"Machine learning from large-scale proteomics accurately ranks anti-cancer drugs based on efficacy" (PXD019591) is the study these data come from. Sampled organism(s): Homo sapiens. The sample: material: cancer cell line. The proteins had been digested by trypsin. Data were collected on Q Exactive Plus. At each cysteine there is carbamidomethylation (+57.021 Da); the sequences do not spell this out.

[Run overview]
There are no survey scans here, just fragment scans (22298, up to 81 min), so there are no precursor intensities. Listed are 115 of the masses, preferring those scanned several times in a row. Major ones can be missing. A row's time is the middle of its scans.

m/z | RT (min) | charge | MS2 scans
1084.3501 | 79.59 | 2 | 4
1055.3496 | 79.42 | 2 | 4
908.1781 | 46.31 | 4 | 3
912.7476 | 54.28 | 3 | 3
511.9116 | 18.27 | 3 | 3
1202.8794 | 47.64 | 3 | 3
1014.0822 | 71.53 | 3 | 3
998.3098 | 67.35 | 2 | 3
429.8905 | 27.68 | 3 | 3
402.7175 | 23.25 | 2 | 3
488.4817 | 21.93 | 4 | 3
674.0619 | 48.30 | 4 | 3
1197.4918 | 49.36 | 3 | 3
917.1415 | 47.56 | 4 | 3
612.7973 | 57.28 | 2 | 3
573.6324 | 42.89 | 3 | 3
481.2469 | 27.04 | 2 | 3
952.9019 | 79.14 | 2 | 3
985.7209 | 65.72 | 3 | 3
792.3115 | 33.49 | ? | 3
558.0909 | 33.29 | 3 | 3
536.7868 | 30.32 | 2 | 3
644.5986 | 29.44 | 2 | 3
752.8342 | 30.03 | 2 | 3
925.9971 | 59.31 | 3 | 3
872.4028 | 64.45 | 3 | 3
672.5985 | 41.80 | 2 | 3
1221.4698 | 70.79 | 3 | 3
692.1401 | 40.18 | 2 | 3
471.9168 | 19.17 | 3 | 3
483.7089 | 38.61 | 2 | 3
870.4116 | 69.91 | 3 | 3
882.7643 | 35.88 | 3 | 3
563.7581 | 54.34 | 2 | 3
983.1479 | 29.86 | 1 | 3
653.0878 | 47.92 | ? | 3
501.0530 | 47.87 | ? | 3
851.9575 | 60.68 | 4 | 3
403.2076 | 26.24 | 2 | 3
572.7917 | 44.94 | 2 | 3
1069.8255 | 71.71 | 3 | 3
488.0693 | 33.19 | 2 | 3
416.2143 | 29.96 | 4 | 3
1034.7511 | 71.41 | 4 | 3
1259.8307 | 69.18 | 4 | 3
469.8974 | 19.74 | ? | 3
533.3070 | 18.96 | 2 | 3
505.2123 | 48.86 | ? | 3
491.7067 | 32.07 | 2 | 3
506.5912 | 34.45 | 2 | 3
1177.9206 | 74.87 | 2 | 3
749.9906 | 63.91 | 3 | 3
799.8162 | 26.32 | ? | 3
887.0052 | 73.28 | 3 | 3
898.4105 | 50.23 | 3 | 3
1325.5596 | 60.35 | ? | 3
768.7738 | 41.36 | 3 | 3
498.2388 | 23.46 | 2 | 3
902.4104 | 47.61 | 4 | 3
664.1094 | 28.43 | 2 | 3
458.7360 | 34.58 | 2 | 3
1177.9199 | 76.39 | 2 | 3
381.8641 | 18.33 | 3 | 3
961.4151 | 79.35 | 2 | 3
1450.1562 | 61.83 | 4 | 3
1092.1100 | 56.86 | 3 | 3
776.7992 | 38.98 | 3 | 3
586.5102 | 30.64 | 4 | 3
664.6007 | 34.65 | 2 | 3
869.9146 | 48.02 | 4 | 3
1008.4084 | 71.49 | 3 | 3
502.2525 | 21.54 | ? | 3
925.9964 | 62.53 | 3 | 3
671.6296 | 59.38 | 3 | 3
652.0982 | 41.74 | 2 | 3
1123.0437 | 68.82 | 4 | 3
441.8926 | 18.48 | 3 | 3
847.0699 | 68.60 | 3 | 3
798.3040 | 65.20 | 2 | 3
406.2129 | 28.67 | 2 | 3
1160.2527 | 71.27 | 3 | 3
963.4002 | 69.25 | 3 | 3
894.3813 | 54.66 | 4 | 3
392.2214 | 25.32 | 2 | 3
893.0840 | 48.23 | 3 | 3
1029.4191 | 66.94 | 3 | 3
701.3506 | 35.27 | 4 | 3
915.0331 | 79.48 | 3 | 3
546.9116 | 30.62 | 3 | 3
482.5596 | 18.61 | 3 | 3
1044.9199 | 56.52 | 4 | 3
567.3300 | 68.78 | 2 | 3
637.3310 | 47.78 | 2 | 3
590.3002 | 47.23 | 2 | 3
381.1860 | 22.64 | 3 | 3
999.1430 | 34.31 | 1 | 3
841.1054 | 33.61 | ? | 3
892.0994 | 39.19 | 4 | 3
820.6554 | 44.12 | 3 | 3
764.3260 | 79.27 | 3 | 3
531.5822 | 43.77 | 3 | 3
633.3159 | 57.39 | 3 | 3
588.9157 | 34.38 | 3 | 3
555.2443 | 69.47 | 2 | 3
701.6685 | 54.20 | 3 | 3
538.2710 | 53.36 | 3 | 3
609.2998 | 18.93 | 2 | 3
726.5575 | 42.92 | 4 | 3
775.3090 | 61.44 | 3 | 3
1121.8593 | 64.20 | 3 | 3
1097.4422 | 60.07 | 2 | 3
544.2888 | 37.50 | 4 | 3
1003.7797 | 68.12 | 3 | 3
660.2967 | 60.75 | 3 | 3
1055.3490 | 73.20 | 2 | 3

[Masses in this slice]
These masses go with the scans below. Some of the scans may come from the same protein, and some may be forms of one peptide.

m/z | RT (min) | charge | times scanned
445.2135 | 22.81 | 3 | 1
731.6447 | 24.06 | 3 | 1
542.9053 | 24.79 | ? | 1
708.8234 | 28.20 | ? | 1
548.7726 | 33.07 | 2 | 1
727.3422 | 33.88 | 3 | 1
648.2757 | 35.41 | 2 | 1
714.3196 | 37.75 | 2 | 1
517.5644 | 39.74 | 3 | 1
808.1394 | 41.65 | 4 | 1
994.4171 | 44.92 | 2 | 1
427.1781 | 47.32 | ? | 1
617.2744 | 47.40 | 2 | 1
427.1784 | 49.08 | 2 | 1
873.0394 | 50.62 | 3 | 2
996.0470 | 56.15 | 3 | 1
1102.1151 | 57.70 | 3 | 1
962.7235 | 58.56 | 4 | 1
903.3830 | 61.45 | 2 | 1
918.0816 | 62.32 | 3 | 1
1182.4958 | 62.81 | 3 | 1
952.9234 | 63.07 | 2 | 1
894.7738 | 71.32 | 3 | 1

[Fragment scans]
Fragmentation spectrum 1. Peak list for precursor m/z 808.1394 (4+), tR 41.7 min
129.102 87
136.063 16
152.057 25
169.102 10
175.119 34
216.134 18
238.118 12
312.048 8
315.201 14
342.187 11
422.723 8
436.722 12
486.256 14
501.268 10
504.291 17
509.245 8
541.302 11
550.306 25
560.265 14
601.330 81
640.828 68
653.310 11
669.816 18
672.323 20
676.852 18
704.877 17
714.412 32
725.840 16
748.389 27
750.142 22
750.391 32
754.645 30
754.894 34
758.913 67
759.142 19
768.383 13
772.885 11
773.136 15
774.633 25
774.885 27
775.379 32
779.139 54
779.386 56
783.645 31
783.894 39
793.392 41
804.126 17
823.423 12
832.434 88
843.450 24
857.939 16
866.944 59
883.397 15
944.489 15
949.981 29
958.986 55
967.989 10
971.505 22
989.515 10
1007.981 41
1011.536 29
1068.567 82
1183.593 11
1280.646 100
Ion assignments:
175.119 y1+
601.330 y5+
714.412 y6+
843.450 y7+
1011.536 y9+
1068.567 y10+
1183.593 y11+
1280.646 y12+
640.828 y12++
704.877 y13++
748.389 y14++
832.434 y16++
1007.981 y19++
672.323 y19+++
342.187 b3+
823.423 y16-H2O++
866.944 y17-H3PO4++
958.986 y19-H3PO4++
509.245 b5-NH3+
793.392 b8-H3PO4+
989.515 b10-H3PO4+
783.645 p-H3PO4++++
216.134 int(SK)
783.894 p-H3PO4++++ isotope
Interpretation: QGRPSPTS(+79.97)PVKPSS(+79.97)PASKPDGPAELPLTDR - 65%; QGRPS(+79.97)PTSPVKPSS(+79.97)PASKPDGPAELPLTDR - 20%; QGRPSPT(+79.97)SPVKPSS(+79.97)PASKPDGPAELPLTDR - 10%

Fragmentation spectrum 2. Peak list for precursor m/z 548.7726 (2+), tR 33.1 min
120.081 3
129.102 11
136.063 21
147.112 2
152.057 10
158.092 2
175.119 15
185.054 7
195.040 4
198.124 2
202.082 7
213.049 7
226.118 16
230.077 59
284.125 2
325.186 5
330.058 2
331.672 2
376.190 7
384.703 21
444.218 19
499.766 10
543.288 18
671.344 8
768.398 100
Ion assignments:
175.119 y1+
444.218 y4+
543.288 y5+
671.344 y6+
768.398 y7+
384.703 y7++
230.077 b2+
158.092 y1-NH3+
376.190 y7-NH3++
213.049 b2-NH3+
202.082 a2+
198.124 int(PQ-CO)
226.118 int(PQ)
325.186 int(VPQ)
Interpretation: DNVPQVGPDR - 99%

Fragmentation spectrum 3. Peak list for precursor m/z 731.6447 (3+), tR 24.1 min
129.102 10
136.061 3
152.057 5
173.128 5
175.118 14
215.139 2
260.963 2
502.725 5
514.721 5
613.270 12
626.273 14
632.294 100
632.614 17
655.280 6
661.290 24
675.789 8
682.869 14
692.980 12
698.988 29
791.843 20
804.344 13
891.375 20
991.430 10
Ion assignments:
175.118 y1+
632.294 y6+
804.344 y8+
891.375 y9+
514.721 y10++
791.843 y16-H3PO4++
991.430 y21-H3PO4++
173.128 a2+
698.988 p-H3PO4+++
Interpretation: ISGPGTGKGS(+79.97)QDHSGDPTSGDR - 75%; IS(+79.97)GPGTGKGSQDHSGDPTSGDR - 10%

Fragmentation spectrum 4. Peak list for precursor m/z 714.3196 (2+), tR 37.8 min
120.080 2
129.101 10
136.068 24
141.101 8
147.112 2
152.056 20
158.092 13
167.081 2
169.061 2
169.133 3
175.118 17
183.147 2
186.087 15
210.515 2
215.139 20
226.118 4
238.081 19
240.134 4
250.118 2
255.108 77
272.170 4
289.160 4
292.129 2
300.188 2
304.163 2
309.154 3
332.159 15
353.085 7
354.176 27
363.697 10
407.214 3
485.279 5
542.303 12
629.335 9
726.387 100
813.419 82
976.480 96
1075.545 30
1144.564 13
Ion assignments:
175.118 y1+
289.160 y2+
485.279 y4+
542.303 y5+
629.335 y6+
726.387 y7+
363.697 y7++
813.419 y8+
407.214 y8++
976.480 y9+
1075.545 y10+
186.087 b2+
353.085 b3+
1144.564 y11-H3PO4+
169.061 b2-NH3+
255.108 b3-H3PO4+
354.176 b4-H3PO4+
158.092 a2+
Interpretation: NAS(+79.97)VYSPSGPVNR - 99%

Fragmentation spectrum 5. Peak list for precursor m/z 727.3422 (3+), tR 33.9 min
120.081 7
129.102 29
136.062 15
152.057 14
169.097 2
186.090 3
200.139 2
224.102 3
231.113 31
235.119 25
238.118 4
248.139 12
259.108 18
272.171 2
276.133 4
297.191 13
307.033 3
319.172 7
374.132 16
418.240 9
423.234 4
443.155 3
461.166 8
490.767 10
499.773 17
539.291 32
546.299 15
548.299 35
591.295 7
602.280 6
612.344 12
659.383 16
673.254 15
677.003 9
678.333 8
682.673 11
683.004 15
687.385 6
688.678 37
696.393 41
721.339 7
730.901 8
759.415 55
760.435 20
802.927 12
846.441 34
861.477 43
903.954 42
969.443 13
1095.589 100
Ion assignments:
319.172 y3+
418.240 y4+
546.299 y5+
659.383 y6+
760.435 y7+
861.477 y8+
499.773 y9++
1095.589 y10+
548.299 y10++
612.344 y11++
696.393 y13++
276.133 b2+
490.767 y9-H2O++
539.291 y10-H2O++
687.385 y13-H2O++
730.901 y14-H3PO4++
759.415 y15-H3PO4++
802.927 y16-H3PO4++
846.441 y17-H3PO4++
903.954 y18-H3PO4++
259.108 b2-NH3+
374.132 b3-NH3+
461.166 b4-NH3+
248.139 a2+
721.339 p-H2O+++
169.097 int(PA)
200.139 int(AK)
235.119 int(PH)
297.191 int(PAK)
120.081 imm. F
Interpretation: QFDSSGS(+79.97)PAKPHTTLQVSGR - 99%

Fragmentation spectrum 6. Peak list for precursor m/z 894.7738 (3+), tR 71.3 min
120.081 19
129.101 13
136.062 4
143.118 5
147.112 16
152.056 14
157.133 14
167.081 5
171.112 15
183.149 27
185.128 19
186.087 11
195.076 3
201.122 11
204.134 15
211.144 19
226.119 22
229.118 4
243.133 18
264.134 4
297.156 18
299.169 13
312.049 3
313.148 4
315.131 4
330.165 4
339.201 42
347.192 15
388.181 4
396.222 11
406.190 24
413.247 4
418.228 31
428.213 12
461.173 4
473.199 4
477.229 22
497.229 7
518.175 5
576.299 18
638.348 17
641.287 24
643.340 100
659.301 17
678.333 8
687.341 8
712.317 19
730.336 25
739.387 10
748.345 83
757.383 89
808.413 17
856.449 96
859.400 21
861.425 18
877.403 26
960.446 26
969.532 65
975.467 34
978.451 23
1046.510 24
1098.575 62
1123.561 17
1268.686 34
Ion assignments:
147.112 y1+
347.192 y3+
418.228 y4+
643.340 y6+
757.383 y7+
856.449 y8+
969.532 y9+
1098.575 y10+
1268.686 y12+
129.101 y1-H2O+
330.165 y3-NH3+
315.131 b4-H3PO4+
473.199 b6-H3PO4+
659.301 b8-H3PO4+
730.336 b9-H3PO4+
877.403 b10-H3PO4+
978.451 b11-H3PO4+
143.118 int(VA-CO)
171.112 int(VA)
183.149 int(PL-CO)
186.087 int(QG)
211.144 int(PL)
226.119 int(PQ)
243.133 int(LE)
297.156 int(PQA)
299.169 int(LQG)
339.201 int(PLQ)
396.222 int(PLQG)
428.213 int(QGLE)
638.348 int(PLQGLE)
120.081 imm. F
Interpretation: S(+79.97)SGTASSVAFTPLQGLEIVNPQAAEK - 35%; SSGTASSVAFT(+79.97)PLQGLEIVNPQAAEK - 30%; SSGTAS(+79.97)SVAFTPLQGLEIVNPQAAEK - 10%; SSGTASS(+79.97)VAFTPLQGLEIVNPQAAEK - 10%

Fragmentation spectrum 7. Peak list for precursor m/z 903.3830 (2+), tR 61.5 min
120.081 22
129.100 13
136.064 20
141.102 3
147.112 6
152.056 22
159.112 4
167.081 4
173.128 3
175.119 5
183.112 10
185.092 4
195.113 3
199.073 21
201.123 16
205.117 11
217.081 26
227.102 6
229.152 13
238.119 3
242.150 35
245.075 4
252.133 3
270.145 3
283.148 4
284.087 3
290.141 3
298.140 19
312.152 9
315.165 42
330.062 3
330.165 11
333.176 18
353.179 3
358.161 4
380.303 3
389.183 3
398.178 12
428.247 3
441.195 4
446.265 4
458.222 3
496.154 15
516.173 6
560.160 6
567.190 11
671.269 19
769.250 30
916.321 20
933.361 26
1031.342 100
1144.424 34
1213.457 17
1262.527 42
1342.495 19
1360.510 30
Ion assignments:
205.117 y2+
333.176 y3+
446.265 y4+
496.154 b4+
567.190 b5+
769.250 b7+
916.321 b8+
1031.342 b9+
516.173 b9++
1144.424 b10+
1360.510 b12+
315.165 y3-H2O+
428.247 y4-H2O+
283.148 b3-H3PO4+
398.178 b4-H3PO4+
671.269 b7-H3PO4+
933.361 b9-H3PO4+
1213.457 b11-H2O+
1262.527 b12-H3PO4+
1342.495 b12-H2O+
173.128 int(IS-CO)
183.112 int(IS-H2O)
199.073 int(SE-H2O)
201.123 int(IS)
217.081 int(SE)
242.150 int(IQ)
330.165 int(ISE)
458.222 int(SEIQ)
120.081 imm. F
Interpretation: RGS(+79.97)DASDFDISEIQSV - 99%

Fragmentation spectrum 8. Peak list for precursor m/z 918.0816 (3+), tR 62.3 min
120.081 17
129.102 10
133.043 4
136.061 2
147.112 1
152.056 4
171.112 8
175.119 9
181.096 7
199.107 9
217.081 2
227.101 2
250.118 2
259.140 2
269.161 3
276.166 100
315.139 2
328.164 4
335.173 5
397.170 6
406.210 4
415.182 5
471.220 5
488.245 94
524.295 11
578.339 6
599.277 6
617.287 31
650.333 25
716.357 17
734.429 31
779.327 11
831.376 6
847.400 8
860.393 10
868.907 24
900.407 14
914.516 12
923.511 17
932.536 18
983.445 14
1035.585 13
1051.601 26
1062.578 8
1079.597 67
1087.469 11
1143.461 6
Ion assignments: none made
Interpretation: unidentified

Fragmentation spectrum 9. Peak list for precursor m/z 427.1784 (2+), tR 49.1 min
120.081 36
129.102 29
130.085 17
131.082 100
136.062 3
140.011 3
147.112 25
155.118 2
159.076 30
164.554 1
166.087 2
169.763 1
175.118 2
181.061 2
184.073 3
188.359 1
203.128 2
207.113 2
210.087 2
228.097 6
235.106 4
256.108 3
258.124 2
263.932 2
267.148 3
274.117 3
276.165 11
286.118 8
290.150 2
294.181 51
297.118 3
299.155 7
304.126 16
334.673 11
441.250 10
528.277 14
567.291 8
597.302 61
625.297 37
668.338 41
Ion assignments:
147.112 y1+
294.181 y2+
441.250 y3+
528.277 y4+
159.076 b2+
129.102 y1-H2O+
130.085 y1-NH3+
597.302 y5-H3PO4+
299.155 y5-H3PO4++
668.338 y6-H3PO4+
334.673 y6-H3PO4++
228.097 b3-H3PO4+
131.082 a2+
207.113 int(SF-CO)
235.106 int(SF)
120.081 imm. F
Interpretation: SAS(+79.97)SFFK - 99%

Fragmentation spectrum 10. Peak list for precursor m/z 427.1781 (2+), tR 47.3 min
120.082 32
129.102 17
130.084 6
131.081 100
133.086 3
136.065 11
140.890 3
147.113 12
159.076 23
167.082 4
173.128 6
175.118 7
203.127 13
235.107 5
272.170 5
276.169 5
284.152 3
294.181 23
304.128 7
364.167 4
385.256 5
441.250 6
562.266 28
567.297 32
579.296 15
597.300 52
Same precursor as scan 9, but 2 min earlier. The peaks in common include that scan's b2+, y1+, y2+ and y3+.
Ion assignments:
147.113 y1+
294.181 y2+
441.250 y3+
159.076 b2+
129.102 y1-H2O+
130.084 y1-NH3+
276.169 y2-H2O+
597.300 y5-H3PO4+
131.081 a2+
235.107 int(SF)
120.082 imm. F
Interpretation: SAS(+79.97)SFFK - 70%; SASS(+79.97)FFK - 30%

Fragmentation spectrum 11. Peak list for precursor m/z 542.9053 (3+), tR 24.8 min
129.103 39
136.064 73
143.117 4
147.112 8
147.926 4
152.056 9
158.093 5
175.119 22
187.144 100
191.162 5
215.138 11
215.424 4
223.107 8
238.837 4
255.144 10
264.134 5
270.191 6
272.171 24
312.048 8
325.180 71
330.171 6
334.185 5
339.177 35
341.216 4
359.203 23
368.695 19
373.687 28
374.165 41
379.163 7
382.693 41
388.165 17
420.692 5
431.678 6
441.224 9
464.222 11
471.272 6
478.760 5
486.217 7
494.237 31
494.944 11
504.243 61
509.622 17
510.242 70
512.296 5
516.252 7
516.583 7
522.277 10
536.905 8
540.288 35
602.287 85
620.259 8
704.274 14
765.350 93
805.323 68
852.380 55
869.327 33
Ion assignments:
175.119 y1+
272.171 y2+
359.203 y3+
602.287 y6+
765.350 y7+
852.380 y8+
270.191 b2+
471.272 b5+
388.165 b7++
431.678 b8++
158.093 y1-NH3+
255.144 y2-NH3+
264.134 y5-H2O++
486.217 y9-H2O++
540.288 b6-H3PO4+
620.259 b6-H2O+
339.177 b7-H3PO4++
379.163 b7-H2O++
382.693 b8-H3PO4++
464.222 b9-H3PO4++
510.242 p-H3PO4+++
536.905 p-H2O+++
Interpretation: RLSGGS(+79.97)HSYGGESPR - 60%; RLS(+79.97)GGSHSYGGESPR - 40%

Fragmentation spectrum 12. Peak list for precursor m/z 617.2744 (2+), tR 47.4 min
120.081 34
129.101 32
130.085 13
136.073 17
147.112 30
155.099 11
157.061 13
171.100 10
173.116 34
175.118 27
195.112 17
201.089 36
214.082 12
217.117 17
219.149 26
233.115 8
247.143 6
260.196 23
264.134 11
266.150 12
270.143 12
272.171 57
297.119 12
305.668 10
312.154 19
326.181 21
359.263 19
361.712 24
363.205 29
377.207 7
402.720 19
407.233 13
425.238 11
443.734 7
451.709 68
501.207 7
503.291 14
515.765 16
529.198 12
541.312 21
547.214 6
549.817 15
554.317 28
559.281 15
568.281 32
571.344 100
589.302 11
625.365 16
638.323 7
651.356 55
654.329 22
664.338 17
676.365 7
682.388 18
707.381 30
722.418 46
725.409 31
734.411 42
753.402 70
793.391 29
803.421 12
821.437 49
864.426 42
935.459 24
Ion assignments:
147.112 y1+
260.196 y2+
359.263 y3+
571.344 y5+
734.411 y6+
821.437 y7+
129.101 y1-H2O+
130.085 y1-NH3+
554.317 y5-NH3+
803.421 y7-H2O+
157.061 b2-H3PO4+
214.082 b3-H3PO4+
568.281 p-H3PO4++
312.154 int(PDV)
425.238 int(PDVL)
136.073 imm. Y
Interpretation: SS(+79.97)GTSYPDVLK - 65%; S(+79.97)SGTSYPDVLK - 30%

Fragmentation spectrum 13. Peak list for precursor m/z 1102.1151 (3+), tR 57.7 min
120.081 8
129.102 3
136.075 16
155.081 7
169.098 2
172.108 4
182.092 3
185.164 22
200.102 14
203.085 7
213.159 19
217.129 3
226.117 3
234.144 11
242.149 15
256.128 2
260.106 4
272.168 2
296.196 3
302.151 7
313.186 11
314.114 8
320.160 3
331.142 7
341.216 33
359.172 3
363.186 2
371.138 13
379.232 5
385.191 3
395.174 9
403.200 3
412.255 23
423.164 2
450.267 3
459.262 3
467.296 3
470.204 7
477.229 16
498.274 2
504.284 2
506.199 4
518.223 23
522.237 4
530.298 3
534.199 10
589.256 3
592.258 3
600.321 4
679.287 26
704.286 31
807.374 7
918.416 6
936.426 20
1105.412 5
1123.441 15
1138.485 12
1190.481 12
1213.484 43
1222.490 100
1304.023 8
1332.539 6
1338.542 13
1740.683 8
Ion assignments:
234.144 y2+
363.186 y3+
477.229 y4+
592.258 y5+
679.287 y6+
807.374 y7+
936.426 y8+
1138.485 y10+
213.159 b2+
341.216 b3+
412.255 b4+
600.321 b6+
129.102 y1-H2O+
331.142 y6-H2O++
918.416 y8-H2O+
1338.542 y12-H3PO4+
1740.683 y15-H3PO4+
1123.441 y20-H3PO4++
1222.490 y22-H3PO4++
1304.023 y23-H3PO4++
1332.539 y24-H3PO4++
185.164 a2+
172.108 int(QA-CO)
200.102 int(QA)
203.085 int(AM)
242.149 int(LQ)
256.128 int(PTG)
260.106 int(AMG)
313.186 int(LQA)
403.200 int(PTGF)
518.223 int(PTGFD)
589.256 int(PTGFDA)
120.081 imm. F
136.075 imm. Y
Interpretation: VLQAMGYPTGFDADIECMS(+79.97)SDEKSDNESK - 98%

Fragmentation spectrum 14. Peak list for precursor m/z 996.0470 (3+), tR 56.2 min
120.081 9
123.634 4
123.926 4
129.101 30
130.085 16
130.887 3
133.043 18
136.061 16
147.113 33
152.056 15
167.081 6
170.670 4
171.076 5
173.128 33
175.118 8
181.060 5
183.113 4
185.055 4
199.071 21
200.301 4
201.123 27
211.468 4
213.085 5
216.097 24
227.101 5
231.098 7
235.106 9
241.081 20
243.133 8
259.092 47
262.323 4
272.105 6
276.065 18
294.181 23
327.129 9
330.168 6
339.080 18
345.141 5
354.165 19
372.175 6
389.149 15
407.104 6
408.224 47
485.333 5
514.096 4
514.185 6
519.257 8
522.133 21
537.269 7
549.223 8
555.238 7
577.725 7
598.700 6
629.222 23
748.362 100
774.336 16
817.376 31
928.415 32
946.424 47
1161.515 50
Ion assignments:
147.113 y1+
294.181 y2+
408.224 y3+
537.269 y4+
748.362 y6+
259.092 b2+
372.175 b3+
129.101 y1-H2O+
130.085 y1-NH3+
519.257 y4-H2O+
817.376 y7-H3PO4+
946.424 y8-H3PO4+
577.725 y9-H2O++
1161.515 y10-H3PO4+
241.081 b2-H2O+
354.165 b3-H2O+
629.222 b5-H2O+
231.098 a2+
173.128 int(SL-CO)
183.113 int(SL-H2O)
201.123 int(SL)
216.097 int(SQ)
243.133 int(EI)
276.065 int(CD)
327.129 int(ESQ-H2O)
330.168 int(SLE)
345.141 int(ESQ)
389.149 int(ICD)
407.104 int(CDM)
522.133 int(CDMD)
120.081 imm. F
133.043 imm. C(cam)
Interpretation: EEICDMDSSEAMSLESQES(+79.97)PNENFK - 90%

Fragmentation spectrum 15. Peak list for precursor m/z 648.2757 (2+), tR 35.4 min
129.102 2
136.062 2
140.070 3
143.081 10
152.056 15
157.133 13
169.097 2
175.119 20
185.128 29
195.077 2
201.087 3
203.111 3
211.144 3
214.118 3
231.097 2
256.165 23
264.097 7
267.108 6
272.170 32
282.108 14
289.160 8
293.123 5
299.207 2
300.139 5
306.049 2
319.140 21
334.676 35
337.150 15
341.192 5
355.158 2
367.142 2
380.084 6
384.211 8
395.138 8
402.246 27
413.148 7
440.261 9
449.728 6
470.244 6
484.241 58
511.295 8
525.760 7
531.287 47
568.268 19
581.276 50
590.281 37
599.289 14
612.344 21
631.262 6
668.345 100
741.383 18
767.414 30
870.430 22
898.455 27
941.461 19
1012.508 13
Ion assignments:
175.119 y1+
289.160 y2+
402.246 y3+
531.287 y4+
668.345 y5+
334.676 y5++
767.414 y6+
384.211 y6++
898.455 y7+
449.728 y7++
231.097 b2+
484.241 y8-H3PO4++
380.084 b3-H2O+
599.289 p-H3PO4++
267.108 int(HE)
Interpretation: ETS(+79.97)MVHELNR - 99%

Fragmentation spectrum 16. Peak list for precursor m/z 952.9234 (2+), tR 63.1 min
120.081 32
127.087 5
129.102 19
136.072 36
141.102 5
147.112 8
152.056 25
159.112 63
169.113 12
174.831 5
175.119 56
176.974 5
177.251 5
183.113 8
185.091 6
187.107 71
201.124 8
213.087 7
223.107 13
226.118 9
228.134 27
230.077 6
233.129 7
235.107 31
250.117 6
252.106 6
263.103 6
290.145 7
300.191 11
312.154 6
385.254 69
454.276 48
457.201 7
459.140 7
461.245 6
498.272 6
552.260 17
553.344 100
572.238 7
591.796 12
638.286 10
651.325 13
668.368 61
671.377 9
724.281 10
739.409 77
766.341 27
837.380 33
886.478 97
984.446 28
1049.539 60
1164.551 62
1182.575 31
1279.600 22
Ion assignments:
175.119 y1+
385.254 y3+
552.260 y4+
651.325 y5+
766.341 y6+
837.380 y7+
984.446 y8+
187.107 b2+
300.191 b3+
454.276 y4-H3PO4+
553.344 y5-H3PO4+
668.368 y6-H3PO4+
739.409 y7-H3PO4+
886.478 y8-H3PO4+
1049.539 y9-H3PO4+
1164.551 y10-H3PO4+
1279.600 y11-H3PO4+
159.112 a2+
228.134 int(LN)
230.077 int(ND)
457.201 int(LNND)
120.081 imm. F
Interpretation: SVLNNDDYFADVS(+79.97)PLR - 99%

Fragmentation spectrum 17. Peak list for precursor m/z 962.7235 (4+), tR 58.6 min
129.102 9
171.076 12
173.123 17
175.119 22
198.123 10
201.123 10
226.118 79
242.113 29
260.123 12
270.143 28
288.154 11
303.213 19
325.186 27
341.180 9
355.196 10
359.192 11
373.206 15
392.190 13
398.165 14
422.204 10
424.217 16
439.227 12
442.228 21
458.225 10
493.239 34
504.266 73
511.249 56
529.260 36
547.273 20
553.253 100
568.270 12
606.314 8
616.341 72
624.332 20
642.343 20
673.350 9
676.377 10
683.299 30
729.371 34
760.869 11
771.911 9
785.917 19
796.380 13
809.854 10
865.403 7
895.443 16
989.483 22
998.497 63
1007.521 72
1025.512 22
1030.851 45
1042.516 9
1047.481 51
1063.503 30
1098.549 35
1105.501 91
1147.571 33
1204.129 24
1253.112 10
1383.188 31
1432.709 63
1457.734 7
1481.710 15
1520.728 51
Ion assignments:
175.119 y1+
303.213 y2+
616.341 y5+
1105.501 y9+
553.253 y9++
809.854 y14++
1047.481 y18++
1063.503 y28+++
288.154 b3+
547.273 b6+
1007.521 y9-H3PO4+
504.266 y9-H3PO4++
1520.728 y14-H3PO4+
760.869 y14-H3PO4++
998.497 y18-H3PO4++
1098.549 y20-H3PO4++
270.143 b3-H2O+
458.225 b5-H2O+
529.260 b6-H2O+
642.343 b7-H2O+
198.123 int(PQ-CO)
201.123 int(SI)
226.118 int(PQ)
242.113 int(STA-H2O)
260.123 int(STA)
325.186 int(PQV)
373.206 int(ISTA)
439.227 int(PQVN)
442.228 int(PSEK)
568.270 int(PQVNE)
683.299 int(PQVNED)
Interpretation: SSISTALPQVNEDLVSLPHQLPEASEPPQS(+79.97)PSEKR - 90%

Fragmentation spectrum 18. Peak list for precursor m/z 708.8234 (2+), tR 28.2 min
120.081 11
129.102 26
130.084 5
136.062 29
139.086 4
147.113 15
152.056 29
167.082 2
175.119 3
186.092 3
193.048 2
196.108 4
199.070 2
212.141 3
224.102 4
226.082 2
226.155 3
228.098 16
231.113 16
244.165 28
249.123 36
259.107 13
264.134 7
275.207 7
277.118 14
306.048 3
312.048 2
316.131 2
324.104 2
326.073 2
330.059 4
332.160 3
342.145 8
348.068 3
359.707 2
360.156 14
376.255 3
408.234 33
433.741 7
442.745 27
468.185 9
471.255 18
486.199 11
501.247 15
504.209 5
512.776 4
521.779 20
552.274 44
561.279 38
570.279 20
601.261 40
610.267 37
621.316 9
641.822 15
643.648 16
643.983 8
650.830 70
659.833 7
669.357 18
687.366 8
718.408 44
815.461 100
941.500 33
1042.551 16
Ion assignments:
147.113 y1+
275.207 y2+
376.255 y3+
718.408 y7+
359.707 y7++
815.461 y8+
408.234 y8++
277.118 b2+
129.102 y1-H2O+
130.084 y1-NH3+
442.745 y9-H3PO4++
941.500 y10-H3PO4+
471.255 y10-H3PO4++
1042.551 y11-H3PO4+
521.779 y11-H3PO4++
259.107 b2-H2O+
360.156 b3-H2O+
504.209 b5-H3PO4+
601.261 b6-H3PO4+
249.123 a2+
659.833 p-H3PO4++
326.073 int(TGS(+79.97))
120.081 imm. F
Interpretation: EFTGS(+79.97)PPSSATKK - 99%

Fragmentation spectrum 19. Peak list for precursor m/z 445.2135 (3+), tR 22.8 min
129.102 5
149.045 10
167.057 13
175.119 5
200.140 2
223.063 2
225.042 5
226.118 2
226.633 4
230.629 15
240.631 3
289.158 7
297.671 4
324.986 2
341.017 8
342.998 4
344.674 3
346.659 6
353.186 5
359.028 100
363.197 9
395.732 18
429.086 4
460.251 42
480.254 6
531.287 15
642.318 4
Ion assignments:
175.119 y1+
363.197 y3+
460.251 y4+
230.629 y4++
531.287 y5+
200.140 b2+
642.318 y6-NH3+
480.254 b5-H3PO4+
240.631 b5-H3PO4++
289.158 b6-H3PO4++
353.186 b7-H3PO4++
Interpretation: AKNS(+79.97)PPQAPSTR - 99%

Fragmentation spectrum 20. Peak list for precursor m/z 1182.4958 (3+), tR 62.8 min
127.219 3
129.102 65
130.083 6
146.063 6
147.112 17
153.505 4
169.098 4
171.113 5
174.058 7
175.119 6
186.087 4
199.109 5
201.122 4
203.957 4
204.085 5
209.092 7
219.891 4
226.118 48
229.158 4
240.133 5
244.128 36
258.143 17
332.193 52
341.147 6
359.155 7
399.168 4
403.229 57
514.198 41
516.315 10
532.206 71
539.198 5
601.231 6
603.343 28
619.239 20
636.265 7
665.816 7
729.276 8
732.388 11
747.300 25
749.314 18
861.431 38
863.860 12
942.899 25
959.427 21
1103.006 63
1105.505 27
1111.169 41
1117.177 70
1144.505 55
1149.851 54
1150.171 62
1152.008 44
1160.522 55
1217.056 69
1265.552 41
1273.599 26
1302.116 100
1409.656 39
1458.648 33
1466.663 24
Ion assignments:
147.112 y1+
332.193 y3+
403.229 y4+
516.315 y5+
603.343 y6+
732.388 y7+
861.431 y8+
1105.505 y10+
174.058 b1+
209.092 b3++
532.206 b4+
619.239 b5+
747.300 b6+
129.102 y1-H2O+
258.143 y2-NH3+
959.427 y9-NH3+
665.816 y12-H3PO4++
749.314 y13-H3PO4++
863.860 y16-H3PO4++
942.899 y18-H3PO4++
1458.648 y28-H3PO4++
399.168 b3-H2O+
514.198 b4-H2O+
601.231 b5-H2O+
146.063 a1+
171.113 int(GL)
186.087 int(QG)
201.122 int(SL)
244.128 int(DK)
359.155 int(DKD)
Interpretation: (+42.01)-MDKDSQGLLDSSLMASGTAS(+79.97)RS(+79.97)EDEESLAGQK - 85%

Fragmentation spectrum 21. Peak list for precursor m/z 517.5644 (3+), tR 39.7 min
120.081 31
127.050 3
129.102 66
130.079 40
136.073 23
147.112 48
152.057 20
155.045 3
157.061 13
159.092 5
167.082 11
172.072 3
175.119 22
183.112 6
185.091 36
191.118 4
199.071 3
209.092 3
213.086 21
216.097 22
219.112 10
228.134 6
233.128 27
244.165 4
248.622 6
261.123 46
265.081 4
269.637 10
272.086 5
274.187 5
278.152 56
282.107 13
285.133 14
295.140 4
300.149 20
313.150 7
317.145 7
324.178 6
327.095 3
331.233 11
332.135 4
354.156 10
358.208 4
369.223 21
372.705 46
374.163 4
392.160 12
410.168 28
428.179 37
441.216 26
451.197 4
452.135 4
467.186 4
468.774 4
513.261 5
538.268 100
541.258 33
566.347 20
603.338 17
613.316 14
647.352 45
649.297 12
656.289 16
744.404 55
Ion assignments:
147.112 y1+
278.152 y2+
441.216 y3+
538.268 y4+
269.637 y4++
213.086 b2+
428.179 b4+
541.258 b5+
656.289 b6+
129.102 y1-H2O+
261.123 y2-NH3+
649.297 y5-H2O+
282.107 b3-H2O+
410.168 b4-H2O+
185.091 a2+
216.097 int(SQ)
295.140 int(PSQ-H2O)
313.150 int(PSQ)
392.160 int(PYM)
136.073 imm. Y
Interpretation: DPSQIDNNEPYMK - 99%

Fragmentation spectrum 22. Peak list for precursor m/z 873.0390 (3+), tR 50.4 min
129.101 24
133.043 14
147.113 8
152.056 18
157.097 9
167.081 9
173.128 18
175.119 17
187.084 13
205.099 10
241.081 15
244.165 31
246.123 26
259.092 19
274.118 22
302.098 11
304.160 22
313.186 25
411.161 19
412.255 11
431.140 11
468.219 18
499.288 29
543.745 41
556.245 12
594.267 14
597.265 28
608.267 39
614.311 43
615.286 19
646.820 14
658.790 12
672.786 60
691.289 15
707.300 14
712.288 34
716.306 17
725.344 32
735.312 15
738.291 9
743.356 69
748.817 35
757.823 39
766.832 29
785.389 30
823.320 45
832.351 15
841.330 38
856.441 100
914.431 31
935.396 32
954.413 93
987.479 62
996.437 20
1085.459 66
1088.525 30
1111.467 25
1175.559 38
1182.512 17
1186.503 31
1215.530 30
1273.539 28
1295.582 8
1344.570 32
Ion assignments:
147.113 y1+
244.165 y2+
411.161 y3+
597.265 y5+
712.288 y6+
841.330 y7+
954.413 y8+
1085.459 y9+
1186.503 y10+
1273.539 y11+
468.219 b4+
615.286 b5+
785.389 b7+
914.431 b8+
543.745 b10++
1215.530 b11+
608.267 b11++
1344.570 b12+
672.786 b12++
716.306 b13++
766.832 b14++
832.351 b15++
129.101 y1-H2O+
313.186 y3-H3PO4+
157.097 y3-H3PO4++
412.255 y4-H3PO4+
499.288 y5-H3PO4+
614.311 y6-H3PO4+
743.356 y7-H3PO4+
823.320 y7-H2O+
856.441 y8-H3PO4+
987.479 y9-H3PO4+
1088.525 y10-H3PO4+
1175.559 y11-H3PO4+
707.300 b13-H2O++
757.823 b14-H2O++
241.081 int(EE-H2O)
259.092 int(EE)
302.098 int(EGD)
431.140 int(EGDE)
Interpretation: SKDHFGLEGDEESTMLEDSVS(+79.97)PK - 99%

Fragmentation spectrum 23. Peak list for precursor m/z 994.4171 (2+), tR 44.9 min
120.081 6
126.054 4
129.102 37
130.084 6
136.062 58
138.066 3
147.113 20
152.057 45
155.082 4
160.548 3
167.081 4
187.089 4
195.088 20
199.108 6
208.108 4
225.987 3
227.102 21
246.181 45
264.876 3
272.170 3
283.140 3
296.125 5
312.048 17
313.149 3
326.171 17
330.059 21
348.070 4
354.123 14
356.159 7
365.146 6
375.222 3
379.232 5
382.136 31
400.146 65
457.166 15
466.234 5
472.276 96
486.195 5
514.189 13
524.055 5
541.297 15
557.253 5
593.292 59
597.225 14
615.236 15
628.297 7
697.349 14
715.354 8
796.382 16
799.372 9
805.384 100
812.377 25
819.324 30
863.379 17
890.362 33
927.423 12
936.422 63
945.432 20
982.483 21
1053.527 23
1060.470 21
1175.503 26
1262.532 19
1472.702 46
Ion assignments:
147.113 y1+
246.181 y2+
375.222 y3+
472.276 y4+
863.379 y17++
400.146 b3+
457.166 b4+
514.189 b5+
615.236 b6+
819.324 b8+
890.362 b9+
1060.470 b11+
1175.503 b12+
1262.532 b13+
129.102 y1-H2O+
130.084 y1-NH3+
541.297 y5-H3PO4+
715.354 y7-H3PO4+
382.136 b3-H2O+
597.225 b6-H2O+
486.195 a5+
945.432 p-H3PO4++
195.088 int(HG)
199.108 int(PE-CO)
227.102 int(PE)
326.171 int(PEV)
120.081 imm. F
Interpretation: MMHGGTGFAGIDSSS(+79.97)PEVK - 90%

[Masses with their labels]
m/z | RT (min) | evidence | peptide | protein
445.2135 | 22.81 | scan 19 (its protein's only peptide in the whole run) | AKNS(+79.97)PPQAPSTR | STK11IP (rests on one peptide)
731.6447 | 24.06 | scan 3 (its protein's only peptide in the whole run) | ISGPGTGKGS(+79.97)QDHSGDPTSGDR (site uncertain) | HSH2D (rests on one peptide)
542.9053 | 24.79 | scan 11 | RLSGGS(+79.97)HSYGGESPR (site uncertain) | RAPGEF1
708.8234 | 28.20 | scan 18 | EFTGS(+79.97)PPSSATKK | TBC1D5
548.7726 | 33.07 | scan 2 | DNVPQVGPDR | EIF3B
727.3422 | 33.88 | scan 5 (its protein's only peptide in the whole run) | QFDSSGS(+79.97)PAKPHTTLQVSGR | PALB2 (rests on one peptide)
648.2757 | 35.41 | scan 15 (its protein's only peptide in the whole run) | ETS(+79.97)MVHELNR | SEC61A1 (rests on one peptide)
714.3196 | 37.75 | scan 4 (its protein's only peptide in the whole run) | NAS(+79.97)VYSPSGPVNR | TOPORS (rests on one peptide)
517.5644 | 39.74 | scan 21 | DPSQIDNNEPYMK | EIF3I
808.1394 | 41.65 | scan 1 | QGRPSPTS(+79.97)PVKPSS(+79.97)PASKPDGPAELPLTDR (site uncertain) | RAPGEF1
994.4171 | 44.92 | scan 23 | MMHGGTGFAGIDSSS(+79.97)PEVK | PCBP1
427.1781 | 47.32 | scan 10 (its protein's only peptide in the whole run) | SAS(+79.97)SFFK (site uncertain) | FSAF1 (rests on one peptide)
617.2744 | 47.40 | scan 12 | SS(+79.97)GTSYPDVLK (site uncertain) | PRSS1 of Bos taurus, a contaminant
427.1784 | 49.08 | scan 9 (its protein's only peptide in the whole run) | SAS(+79.97)SFFK | FSAF1 (rests on one peptide)
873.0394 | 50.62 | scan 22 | SKDHFGLEGDEESTMLEDSVS(+79.97)PK | TLN1
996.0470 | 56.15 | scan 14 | EEICDMDSSEAMSLESQES(+79.97)PNENFK | RIF1
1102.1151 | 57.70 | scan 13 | VLQAMGYPTGFDADIECMS(+79.97)SDEKSDNESK | STRBP
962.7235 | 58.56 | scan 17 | SSISTALPQVNEDLVSLPHQLPEASEPPQS(+79.97)PSEKR | USP36
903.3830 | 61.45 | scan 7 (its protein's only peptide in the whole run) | RGS(+79.97)DASDFDISEIQSV | DST (rests on one peptide)
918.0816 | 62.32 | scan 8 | unlabelled | -
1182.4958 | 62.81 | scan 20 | (+42.01)-MDKDSQGLLDSSLMASGTAS(+79.97)RS(+79.97)EDEESLAGQK | MCRS1
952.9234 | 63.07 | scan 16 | SVLNNDDYFADVS(+79.97)PLR | KNOP1
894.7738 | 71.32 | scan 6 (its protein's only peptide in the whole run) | S(+79.97)SGTASSVAFTPLQGLEIVNPQAAEK (site uncertain) | PRPF31 (rests on one peptide)

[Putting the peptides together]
- Scans 1 and 11: 2 peptides of Rap guanine nucleotide exchange factor 1 (RAPGEF1, Q13905). These scans cover residues 210-239 and 333-347 of its 1077 residues.